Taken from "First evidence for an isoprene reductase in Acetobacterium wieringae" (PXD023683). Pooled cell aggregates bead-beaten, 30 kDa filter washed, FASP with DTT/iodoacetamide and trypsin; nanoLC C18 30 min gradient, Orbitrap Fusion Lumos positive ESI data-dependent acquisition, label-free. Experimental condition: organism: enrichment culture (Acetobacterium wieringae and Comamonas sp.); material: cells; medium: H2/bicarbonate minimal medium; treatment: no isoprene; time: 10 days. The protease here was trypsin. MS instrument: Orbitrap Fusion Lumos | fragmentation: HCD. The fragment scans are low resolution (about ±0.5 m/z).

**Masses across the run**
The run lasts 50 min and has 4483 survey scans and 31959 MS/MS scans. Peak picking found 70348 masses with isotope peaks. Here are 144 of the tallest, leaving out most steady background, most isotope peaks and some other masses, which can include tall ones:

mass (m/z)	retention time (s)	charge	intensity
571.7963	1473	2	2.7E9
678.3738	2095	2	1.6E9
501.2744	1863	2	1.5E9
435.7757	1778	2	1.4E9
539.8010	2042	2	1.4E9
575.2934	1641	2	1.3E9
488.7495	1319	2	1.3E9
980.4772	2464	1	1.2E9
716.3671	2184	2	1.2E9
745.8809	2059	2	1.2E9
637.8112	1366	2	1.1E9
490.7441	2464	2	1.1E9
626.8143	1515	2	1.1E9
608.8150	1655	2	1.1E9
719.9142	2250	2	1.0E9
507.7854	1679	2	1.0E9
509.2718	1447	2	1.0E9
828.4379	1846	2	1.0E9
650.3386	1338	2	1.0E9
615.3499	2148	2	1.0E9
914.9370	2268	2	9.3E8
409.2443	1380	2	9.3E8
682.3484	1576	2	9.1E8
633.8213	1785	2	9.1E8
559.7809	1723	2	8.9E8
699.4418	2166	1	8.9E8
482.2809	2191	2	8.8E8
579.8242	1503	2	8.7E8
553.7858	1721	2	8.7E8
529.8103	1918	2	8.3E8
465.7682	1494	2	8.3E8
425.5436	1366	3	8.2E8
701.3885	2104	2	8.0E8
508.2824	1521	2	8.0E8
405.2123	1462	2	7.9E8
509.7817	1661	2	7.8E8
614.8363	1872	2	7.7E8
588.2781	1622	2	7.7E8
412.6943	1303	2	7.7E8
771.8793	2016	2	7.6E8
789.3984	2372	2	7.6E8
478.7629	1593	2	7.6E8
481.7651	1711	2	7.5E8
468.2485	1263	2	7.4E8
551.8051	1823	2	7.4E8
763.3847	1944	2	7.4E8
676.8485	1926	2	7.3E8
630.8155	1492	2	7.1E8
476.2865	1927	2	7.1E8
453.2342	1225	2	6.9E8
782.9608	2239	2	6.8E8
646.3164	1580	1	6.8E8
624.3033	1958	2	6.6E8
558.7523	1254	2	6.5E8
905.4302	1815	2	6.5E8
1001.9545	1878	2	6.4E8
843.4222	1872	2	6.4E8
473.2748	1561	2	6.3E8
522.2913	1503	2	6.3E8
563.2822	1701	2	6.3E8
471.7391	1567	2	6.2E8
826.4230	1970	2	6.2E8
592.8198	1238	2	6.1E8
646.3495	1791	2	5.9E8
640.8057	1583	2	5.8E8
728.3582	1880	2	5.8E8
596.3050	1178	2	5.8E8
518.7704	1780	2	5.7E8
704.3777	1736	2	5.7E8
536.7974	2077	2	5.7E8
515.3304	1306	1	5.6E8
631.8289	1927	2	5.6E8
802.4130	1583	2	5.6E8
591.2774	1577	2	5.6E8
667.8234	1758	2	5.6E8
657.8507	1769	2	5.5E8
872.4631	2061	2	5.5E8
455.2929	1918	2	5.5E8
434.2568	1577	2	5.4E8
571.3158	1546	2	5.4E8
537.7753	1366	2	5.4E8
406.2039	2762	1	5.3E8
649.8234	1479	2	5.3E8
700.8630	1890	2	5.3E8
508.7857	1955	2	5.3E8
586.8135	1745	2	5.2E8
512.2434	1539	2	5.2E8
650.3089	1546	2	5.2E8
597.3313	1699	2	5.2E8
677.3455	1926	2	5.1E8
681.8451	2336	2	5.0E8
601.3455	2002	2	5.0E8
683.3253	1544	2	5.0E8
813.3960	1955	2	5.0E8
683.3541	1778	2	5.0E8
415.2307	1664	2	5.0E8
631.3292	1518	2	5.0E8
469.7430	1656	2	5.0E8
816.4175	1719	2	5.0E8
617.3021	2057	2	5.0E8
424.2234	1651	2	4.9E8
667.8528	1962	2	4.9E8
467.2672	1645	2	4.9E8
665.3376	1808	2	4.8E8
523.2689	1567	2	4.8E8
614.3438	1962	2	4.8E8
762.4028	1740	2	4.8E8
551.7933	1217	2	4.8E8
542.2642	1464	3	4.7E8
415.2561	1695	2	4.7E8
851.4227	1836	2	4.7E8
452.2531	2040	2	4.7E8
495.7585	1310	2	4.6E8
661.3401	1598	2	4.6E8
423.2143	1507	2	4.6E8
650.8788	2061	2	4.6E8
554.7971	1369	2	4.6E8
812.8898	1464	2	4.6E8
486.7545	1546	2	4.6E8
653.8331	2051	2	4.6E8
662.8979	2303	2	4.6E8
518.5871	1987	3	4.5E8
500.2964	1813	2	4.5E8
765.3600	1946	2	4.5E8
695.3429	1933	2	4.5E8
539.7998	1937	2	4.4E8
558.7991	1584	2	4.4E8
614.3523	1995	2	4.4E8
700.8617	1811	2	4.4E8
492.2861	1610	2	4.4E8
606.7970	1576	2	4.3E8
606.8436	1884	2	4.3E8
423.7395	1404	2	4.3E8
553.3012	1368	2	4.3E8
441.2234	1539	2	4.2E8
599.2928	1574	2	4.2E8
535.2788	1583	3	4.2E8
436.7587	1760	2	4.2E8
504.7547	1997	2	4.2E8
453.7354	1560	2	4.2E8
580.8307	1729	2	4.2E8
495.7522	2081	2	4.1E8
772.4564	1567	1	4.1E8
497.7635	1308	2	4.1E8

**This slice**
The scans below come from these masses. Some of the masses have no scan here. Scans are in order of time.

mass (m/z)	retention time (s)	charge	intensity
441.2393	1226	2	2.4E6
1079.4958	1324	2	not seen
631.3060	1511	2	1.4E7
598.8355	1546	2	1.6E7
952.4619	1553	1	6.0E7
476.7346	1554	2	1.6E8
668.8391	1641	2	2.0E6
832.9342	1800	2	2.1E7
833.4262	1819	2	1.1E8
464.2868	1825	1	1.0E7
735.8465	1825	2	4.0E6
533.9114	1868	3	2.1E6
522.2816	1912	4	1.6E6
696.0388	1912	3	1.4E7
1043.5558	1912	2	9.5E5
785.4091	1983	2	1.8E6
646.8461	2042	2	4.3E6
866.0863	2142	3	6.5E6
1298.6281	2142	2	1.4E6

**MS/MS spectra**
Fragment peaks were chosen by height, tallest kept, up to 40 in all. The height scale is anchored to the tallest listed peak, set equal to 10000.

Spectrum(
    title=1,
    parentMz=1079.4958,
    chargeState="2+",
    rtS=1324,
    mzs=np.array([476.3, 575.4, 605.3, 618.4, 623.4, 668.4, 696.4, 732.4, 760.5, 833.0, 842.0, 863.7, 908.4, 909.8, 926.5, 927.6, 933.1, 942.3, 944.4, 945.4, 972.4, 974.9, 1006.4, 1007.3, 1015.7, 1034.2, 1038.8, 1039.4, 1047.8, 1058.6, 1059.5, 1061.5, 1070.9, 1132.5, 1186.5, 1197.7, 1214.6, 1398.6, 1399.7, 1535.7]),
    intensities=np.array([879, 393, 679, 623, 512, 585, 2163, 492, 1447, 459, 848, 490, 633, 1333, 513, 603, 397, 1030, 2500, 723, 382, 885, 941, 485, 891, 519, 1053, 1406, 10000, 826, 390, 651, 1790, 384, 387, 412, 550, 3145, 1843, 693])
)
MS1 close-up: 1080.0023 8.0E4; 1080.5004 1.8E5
Peak identities:
| m/z | ion |
|---|---|
| 476.3 | y4+ or b4+ |
| 623.4 | b5+ |
| 732.4 | a6+ |
| 760.5 | b6+ |
| 842.0 | y15++ or b15++ |
| 926.5 | y9-H2O+ |
| 927.6 | y9-NH3+ |
| 942.3 | b17++ |
| 944.4 | y9+ |
| 945.4 | y9+ isotope |
| 972.4 | b8+ |
| 1006.4 | b18++ or y18-H2O++ |
| 1015.7 | y18++ |
| 1058.6 | y10+ |
| 1059.5 | y10+ isotope |
| 1197.7 | b10-NH3+ |
| 1214.6 | b10+ |
| 1398.6 | y13+ |
| 1399.7 | y13+ isotope |
ID: KAM[+15.9949]EFHPDKNPGNAEAEEK - 99%

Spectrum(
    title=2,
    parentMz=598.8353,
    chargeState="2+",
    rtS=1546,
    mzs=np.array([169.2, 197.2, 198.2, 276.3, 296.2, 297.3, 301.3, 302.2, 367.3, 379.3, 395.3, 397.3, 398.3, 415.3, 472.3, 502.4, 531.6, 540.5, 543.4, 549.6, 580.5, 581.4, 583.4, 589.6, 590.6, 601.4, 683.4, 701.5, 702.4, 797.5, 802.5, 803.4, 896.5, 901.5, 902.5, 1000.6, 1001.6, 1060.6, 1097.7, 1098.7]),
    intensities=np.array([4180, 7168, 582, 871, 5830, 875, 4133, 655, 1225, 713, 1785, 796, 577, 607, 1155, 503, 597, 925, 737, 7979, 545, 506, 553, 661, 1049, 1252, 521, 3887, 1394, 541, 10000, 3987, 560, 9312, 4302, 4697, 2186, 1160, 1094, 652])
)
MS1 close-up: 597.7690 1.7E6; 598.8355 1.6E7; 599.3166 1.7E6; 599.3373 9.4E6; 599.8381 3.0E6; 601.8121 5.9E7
Peak identities:
| m/z | ion |
|---|---|
| 169.2 | a2+ |
| 197.2 | b2+ |
| 296.2 | b3+ |
| 301.3 | y3+ |
| 367.3 | a4+ |
| 395.3 | b4+ |
| 397.3 | y4-H2O+ |
| 415.3 | y4+ |
| 472.3 | y5+ |
| 540.5 | y12-H2O++ |
| 543.4 | y6+ |
| 549.6 | y12++ |
| 583.4 | y7-NH3+ |
| 590.6 | precursor-NH3++ |
| 683.4 | y8-H2O+ |
| 701.5 | y8+ |
| 702.4 | y8+ isotope |
| 802.5 | y9+ |
| 803.4 | y9+ isotope |
| 896.5 | b10+ |
| 901.5 | y10+ |
| 902.5 | y10+ isotope |
| 1000.6 | y11+ |
| 1001.6 | y11+ isotope |
| 1097.7 | y12+ |
| 1098.7 | y12+ isotope |
ID: VPVVTTGAGNPGK - 99%

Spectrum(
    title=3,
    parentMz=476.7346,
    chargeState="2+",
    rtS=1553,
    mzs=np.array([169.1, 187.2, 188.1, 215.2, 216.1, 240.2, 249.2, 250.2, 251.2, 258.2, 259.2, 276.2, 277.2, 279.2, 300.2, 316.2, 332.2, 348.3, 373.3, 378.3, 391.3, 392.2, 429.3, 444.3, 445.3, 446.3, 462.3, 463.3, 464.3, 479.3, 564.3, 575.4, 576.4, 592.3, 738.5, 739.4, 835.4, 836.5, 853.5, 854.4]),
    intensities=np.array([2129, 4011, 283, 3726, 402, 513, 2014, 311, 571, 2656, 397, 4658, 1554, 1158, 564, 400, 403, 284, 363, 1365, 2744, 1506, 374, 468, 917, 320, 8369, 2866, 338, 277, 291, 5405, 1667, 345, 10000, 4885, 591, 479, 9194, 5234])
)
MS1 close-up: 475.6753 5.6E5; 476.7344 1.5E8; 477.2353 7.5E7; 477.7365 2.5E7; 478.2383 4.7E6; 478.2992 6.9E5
Peak identities:
| m/z | ion |
|---|---|
| 187.2 | a2+ |
| 215.2 | b2+ |
| 258.2 | y2-H2O+ |
| 276.2 | y2+ |
| 279.2 | y5-H2O++ |
| 373.3 | y3-H2O+ |
| 378.3 | b3+ |
| 391.3 | y3+ |
| 444.3 | y4-H2O+ |
| 445.3 | y4-NH3+ |
| 446.3 | y4-NH3+ isotope |
| 462.3 | y4+ |
| 463.3 | y4+ isotope |
| 575.4 | y5+ |
| 576.4 | y5+ isotope |
| 738.5 | y6+ |
| 739.4 | y6+ isotope |
| 835.4 | y7-H2O+ |
| 853.5 | y7+ |
| 854.4 | y7+ isotope |
ID: VDYIADEK - 99%

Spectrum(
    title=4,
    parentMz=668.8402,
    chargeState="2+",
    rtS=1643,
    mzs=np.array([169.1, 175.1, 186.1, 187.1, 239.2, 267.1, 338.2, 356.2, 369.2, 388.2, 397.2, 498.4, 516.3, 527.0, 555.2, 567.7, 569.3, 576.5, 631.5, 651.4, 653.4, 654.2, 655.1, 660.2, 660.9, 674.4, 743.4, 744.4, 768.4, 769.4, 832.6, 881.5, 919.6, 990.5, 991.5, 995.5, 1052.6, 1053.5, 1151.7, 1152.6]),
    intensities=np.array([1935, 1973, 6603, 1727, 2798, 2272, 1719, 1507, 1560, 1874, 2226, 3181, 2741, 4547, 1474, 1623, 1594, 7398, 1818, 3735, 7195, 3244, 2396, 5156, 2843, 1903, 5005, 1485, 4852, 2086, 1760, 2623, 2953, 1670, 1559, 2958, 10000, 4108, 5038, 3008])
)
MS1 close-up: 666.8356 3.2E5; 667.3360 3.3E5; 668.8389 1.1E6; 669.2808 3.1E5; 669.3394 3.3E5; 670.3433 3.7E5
Peak identities:
| m/z | ion |
|---|---|
| 169.1 | b2-NH3+ |
| 175.1 | y1+ |
| 186.1 | b2+ |
| 267.1 | b3-H2O+ |
| 388.2 | y3+ |
| 498.4 | y8++ or y4-H2O+ |
| 516.3 | y4+ |
| 527.0 | y9++ |
| 569.3 | b6+ |
| 576.5 | y10++ |
| 631.5 | y11-H2O++ |
| 653.4 | y5+ |
| 654.2 | y5+ isotope |
| 660.2 | precursor-H2O++ |
| 768.4 | y6+ |
| 769.4 | y6+ isotope |
| 881.5 | y7+ |
| 995.5 | y8+ |
| 1052.6 | y9+ |
| 1053.5 | y9+ isotope |
| 1151.7 | y10+ |
| 1152.6 | y10+ isotope |
ID: GQVGNLDHQNVR - 99%

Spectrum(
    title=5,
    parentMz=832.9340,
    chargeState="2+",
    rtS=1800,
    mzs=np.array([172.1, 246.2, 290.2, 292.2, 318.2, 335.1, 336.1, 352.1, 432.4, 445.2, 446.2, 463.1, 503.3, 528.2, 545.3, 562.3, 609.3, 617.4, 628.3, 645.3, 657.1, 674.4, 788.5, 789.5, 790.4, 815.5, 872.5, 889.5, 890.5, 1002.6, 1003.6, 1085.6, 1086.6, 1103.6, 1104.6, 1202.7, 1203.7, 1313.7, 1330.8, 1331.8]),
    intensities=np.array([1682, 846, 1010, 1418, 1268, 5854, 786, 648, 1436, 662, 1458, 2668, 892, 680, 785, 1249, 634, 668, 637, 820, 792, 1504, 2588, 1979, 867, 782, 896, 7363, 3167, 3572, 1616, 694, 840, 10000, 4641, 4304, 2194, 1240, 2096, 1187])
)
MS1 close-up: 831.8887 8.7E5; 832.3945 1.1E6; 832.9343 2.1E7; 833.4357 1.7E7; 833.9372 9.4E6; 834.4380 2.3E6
Peak identities:
| m/z | ion |
|---|---|
| 172.1 | b2+ |
| 246.2 | y2+ |
| 318.2 | b3-NH3+ |
| 335.1 | b3+ |
| 432.4 | y4+ |
| 445.2 | b4-H2O+ |
| 446.2 | b4-NH3+ |
| 463.1 | b4+ |
| 503.3 | y5+ |
| 545.3 | b5-NH3+ |
| 562.3 | b5+ |
| 617.4 | y6+ |
| 645.3 | b6-H2O+ |
| 674.4 | y7+ |
| 788.5 | y8+ |
| 872.5 | y9-NH3+ |
| 889.5 | y9+ |
| 890.5 | y9+ isotope |
| 1002.6 | y10+ |
| 1003.6 | y10+ isotope |
| 1085.6 | y11-H2O+ |
| 1086.6 | y11-NH3+ |
| 1103.6 | y11+ |
| 1104.6 | y11+ isotope |
| 1202.7 | y12+ |
| 1203.7 | y12+ isotope |
| 1313.7 | y13-NH3+ |
| 1330.8 | y13+ |
| 1331.8 | y13+ isotope |
ID: NGYQVTITNGNASVVK - 99%

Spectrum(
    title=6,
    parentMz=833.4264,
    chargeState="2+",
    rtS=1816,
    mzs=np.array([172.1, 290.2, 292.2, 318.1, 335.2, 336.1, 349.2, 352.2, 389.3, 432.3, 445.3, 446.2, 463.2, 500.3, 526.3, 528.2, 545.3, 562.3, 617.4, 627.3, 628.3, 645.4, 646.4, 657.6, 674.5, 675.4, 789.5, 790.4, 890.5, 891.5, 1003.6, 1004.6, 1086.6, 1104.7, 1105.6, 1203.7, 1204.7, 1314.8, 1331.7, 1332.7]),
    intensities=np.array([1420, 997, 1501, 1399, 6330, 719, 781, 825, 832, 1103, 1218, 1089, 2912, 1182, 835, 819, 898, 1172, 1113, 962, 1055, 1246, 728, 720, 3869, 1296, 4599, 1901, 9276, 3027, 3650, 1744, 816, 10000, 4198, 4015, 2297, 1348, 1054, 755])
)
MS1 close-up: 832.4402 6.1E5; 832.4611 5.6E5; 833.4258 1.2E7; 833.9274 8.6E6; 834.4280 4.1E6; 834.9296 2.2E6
Compared with scan 5, this peptide measures about 0.98 Da heavier. The peaks in common include scan 5's b2+, b3+, b4+, b5+, y4+, y6+ and y7+.
Peak identities:
| m/z | ion |
|---|---|
| 172.1 | b2+ |
| 318.1 | b3-NH3+ |
| 335.2 | b3+ |
| 432.3 | y4+ |
| 445.3 | b4-H2O+ |
| 463.2 | b4+ |
| 545.3 | b5-NH3+ |
| 562.3 | b5+ |
| 617.4 | y6+ |
| 645.4 | b6-H2O+ |
| 674.5 | y7+ |
| 675.4 | y7+ isotope |
| 789.5 | y8+ |
| 790.4 | y8+ isotope |
| 890.5 | y9+ |
| 891.5 | y9+ isotope |
| 1003.6 | y10+ |
| 1004.6 | y10+ isotope |
| 1086.6 | y11-H2O+ |
| 1104.7 | y11+ |
| 1105.6 | y11+ isotope |
| 1203.7 | y12+ |
| 1204.7 | y12+ isotope |
| 1314.8 | y13-NH3+ |
| 1331.7 | y13+ |
| 1332.7 | y13+ isotope |
ID: NGYQVTITN[+0.9840]GNASVVK - 95%

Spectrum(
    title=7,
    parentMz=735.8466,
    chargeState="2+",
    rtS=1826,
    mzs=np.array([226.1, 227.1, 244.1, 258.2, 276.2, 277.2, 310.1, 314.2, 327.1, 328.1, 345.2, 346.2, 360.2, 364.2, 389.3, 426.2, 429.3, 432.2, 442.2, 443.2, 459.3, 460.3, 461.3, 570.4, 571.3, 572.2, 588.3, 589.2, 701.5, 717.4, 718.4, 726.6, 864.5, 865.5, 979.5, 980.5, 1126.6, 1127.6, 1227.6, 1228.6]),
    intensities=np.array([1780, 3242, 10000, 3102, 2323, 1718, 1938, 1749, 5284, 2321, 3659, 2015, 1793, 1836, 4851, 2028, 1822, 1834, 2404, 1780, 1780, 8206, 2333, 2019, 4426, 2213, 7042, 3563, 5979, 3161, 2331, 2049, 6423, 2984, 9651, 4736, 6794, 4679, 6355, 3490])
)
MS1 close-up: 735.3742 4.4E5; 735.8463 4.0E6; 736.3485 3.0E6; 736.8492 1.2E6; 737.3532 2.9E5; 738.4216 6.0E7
Peak identities: no ion series assigned
ID: unassigned

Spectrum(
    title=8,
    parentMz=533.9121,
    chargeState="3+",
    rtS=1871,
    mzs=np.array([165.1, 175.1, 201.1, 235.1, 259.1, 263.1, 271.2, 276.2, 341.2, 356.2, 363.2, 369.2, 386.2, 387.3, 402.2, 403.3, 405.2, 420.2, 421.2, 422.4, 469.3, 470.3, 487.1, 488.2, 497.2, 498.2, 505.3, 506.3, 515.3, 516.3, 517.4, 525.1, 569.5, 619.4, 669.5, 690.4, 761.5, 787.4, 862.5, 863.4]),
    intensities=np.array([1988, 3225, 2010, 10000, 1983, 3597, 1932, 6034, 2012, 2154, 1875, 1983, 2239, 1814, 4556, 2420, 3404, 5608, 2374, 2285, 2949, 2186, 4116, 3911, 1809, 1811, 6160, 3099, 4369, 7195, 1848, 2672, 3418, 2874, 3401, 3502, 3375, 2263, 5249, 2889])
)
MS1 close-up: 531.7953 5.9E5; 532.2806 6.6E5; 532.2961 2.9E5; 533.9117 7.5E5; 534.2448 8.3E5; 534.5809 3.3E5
Peak identities:
| m/z | ion |
|---|---|
| 175.1 | y1+ |
| 235.1 | a2+ |
| 263.1 | b2+ |
| 420.2 | b7++ |
| 569.5 | y10++ |
| 619.4 | y5+ |
| 669.5 | y12++ |
| 690.4 | y6+ |
| 761.5 | y7+ |
| 862.5 | y8+ |
| 863.4 | y8+ isotope |
ID: DFAEFQTAASHGYR - 99%

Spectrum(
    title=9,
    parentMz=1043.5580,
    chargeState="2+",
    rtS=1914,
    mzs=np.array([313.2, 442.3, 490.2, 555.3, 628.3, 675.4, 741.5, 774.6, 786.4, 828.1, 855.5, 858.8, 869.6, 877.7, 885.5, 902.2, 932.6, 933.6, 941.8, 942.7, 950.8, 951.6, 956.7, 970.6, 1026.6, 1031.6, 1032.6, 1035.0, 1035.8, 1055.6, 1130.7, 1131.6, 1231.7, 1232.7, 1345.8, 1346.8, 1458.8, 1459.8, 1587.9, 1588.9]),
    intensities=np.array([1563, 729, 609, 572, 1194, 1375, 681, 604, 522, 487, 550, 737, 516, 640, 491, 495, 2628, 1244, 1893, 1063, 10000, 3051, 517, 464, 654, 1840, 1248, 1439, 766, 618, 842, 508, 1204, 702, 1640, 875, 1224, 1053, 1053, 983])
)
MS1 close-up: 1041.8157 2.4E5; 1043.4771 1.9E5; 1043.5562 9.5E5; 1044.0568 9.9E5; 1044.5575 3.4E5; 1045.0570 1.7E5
Peak identities:
| m/z | ion |
|---|---|
| 490.2 | y4+ |
| 628.3 | b6+ |
| 675.4 | y6+ |
| 741.5 | b7+ |
| 774.6 | y7+ |
| 855.5 | b8+ |
| 858.8 | y16++ |
| 902.2 | y17++ |
| 932.6 | y9+ |
| 933.6 | y9+ isotope |
| 941.8 | y18-H2O++ |
| 950.8 | y18++ |
| 956.7 | b9+ |
| 970.6 | b19++ |
| 1031.6 | y10+ |
| 1032.6 | y10+ isotope |
| 1055.6 | b10+ |
| 1130.7 | y11+ |
| 1131.6 | y11+ isotope |
| 1231.7 | y12+ |
| 1232.7 | y12+ isotope |
| 1345.8 | y13+ |
| 1346.8 | y13+ isotope |
| 1458.8 | y14+ |
| 1459.8 | y14+ isotope |
| 1587.9 | y15+ |
| 1588.9 | y15+ isotope |
ID: ADPSKELNTVVGTVGKDEVK - 99%

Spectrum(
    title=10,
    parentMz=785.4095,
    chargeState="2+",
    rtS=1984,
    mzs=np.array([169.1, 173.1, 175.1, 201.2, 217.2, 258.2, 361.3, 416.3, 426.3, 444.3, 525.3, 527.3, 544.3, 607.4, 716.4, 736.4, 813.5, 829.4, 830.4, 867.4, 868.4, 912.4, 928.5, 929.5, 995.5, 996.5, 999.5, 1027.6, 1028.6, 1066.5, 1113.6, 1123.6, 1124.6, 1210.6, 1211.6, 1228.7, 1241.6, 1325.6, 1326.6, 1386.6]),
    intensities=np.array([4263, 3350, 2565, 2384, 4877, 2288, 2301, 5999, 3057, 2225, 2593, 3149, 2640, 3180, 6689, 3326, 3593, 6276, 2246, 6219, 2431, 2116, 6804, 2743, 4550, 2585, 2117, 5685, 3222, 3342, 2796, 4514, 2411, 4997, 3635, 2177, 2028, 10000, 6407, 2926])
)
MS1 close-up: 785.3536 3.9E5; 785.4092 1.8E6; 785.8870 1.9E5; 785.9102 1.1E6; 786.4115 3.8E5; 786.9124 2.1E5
Peak identities:
| m/z | ion |
|---|---|
| 173.1 | a2+ |
| 201.2 | b2+ |
| 258.2 | b3+ |
| 416.3 | y4+ |
| 426.3 | b5-H2O+ |
| 444.3 | b5+ |
| 525.3 | b6-H2O+ |
| 527.3 | y5-NH3+ |
| 544.3 | y5+ |
| 716.4 | y7+ |
| 829.4 | y8+ |
| 830.4 | y8+ isotope |
| 928.5 | y9+ |
| 929.5 | y9+ isotope |
| 1027.6 | y10+ |
| 1028.6 | y10+ isotope |
| 1241.6 | y12+ |
ID: SLGADVVVIGDQPDGK - 99%

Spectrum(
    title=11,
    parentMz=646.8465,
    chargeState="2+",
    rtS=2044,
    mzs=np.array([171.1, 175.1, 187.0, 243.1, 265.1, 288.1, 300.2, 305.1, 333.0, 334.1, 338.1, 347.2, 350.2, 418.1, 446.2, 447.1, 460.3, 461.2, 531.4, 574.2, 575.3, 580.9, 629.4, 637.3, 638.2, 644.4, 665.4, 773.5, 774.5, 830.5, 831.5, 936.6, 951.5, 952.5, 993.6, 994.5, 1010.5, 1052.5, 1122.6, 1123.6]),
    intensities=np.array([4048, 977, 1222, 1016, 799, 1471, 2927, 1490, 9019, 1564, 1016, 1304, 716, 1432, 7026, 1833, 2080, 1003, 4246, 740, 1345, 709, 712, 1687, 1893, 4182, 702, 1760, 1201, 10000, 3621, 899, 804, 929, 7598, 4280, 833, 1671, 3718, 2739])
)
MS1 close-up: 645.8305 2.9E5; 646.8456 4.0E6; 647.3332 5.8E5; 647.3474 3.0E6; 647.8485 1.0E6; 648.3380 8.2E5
Peak identities:
| m/z | ion |
|---|---|
| 171.1 | b2+ |
| 175.1 | y1+ |
| 300.2 | b3+ |
| 347.2 | y3+ |
| 460.3 | y4+ |
| 531.4 | y5+ |
| 638.2 | precursor-H2O++ |
| 644.4 | y6+ |
| 773.5 | y7+ |
| 830.5 | y8+ |
| 831.5 | y8+ isotope |
| 993.6 | y9+ |
| 994.5 | y9+ isotope |
| 1122.6 | y10+ |
| 1123.6 | y10+ isotope |
ID: GIEYGEIALTAR - 99%

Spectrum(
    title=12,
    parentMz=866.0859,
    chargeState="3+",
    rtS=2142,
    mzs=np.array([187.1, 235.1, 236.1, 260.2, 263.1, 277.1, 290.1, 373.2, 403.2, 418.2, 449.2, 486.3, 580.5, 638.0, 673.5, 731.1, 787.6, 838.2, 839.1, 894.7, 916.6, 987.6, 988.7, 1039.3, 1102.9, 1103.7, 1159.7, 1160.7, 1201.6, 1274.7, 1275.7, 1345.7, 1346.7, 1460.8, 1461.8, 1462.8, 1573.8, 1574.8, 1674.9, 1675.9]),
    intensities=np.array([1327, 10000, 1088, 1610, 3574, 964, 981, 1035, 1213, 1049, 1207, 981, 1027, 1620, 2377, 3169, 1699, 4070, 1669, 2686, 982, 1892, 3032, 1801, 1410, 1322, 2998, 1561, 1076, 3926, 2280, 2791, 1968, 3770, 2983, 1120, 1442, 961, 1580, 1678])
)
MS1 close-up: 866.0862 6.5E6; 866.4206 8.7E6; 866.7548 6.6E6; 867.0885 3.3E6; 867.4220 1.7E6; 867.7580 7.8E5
Peak identities:
| m/z | ion |
|---|---|
| 187.1 | y3++ |
| 235.1 | a2+ |
| 260.2 | y2+ |
| 263.1 | b2+ |
| 373.2 | y3+ |
| 449.2 | b4+ |
| 580.5 | y11++ |
| 638.0 | y12++ |
| 673.5 | y13++ |
| 731.1 | y14++ |
| 787.6 | y15++ |
| 838.2 | y16++ |
| 894.7 | y17++ |
| 916.6 | y8+ |
| 987.6 | y9+ |
| 988.7 | y19++ |
| 1039.3 | y20++ |
| 1159.7 | y11+ |
| 1160.7 | y11+ isotope |
| 1274.7 | y12+ |
| 1275.7 | y12+ isotope |
| 1345.7 | y13+ |
| 1346.7 | y13+ isotope |
| 1460.8 | y14+ |
| 1461.8 | y14+ isotope |
| 1573.8 | y15+ |
| 1574.8 | y15+ isotope |
| 1674.9 | y16+ |
| 1675.9 | y16+ isotope |
ID: DFEGATGMITIDAN[+0.9840]GDATKNEAIIK - 98%

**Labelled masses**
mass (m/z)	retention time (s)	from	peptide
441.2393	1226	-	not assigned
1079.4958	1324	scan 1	KAM[+15.9949]EFHPDKNPGNAEAEEK
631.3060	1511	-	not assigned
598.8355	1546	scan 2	VPVVTTGAGNPGK
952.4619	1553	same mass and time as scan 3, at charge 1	VDYIADEK
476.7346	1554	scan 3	VDYIADEK
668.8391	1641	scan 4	GQVGNLDHQNVR
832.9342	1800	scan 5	NGYQVTITNGNASVVK
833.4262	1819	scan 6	NGYQVTITN[+0.9840]GNASVVK
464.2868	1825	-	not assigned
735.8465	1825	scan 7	not assigned
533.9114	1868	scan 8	DFAEFQTAASHGYR
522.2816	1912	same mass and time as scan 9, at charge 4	ADPSKELNTVVGTVGKDEVK
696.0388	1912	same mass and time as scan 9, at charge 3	ADPSKELNTVVGTVGKDEVK
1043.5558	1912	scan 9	ADPSKELNTVVGTVGKDEVK
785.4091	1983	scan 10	SLGADVVVIGDQPDGK
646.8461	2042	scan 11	GIEYGEIALTAR
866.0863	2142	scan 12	DFEGATGMITIDAN[+0.9840]GDATKNEAIIK
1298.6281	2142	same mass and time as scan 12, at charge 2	DFEGATGMITIDAN[+0.9840]GDATKNEAIIK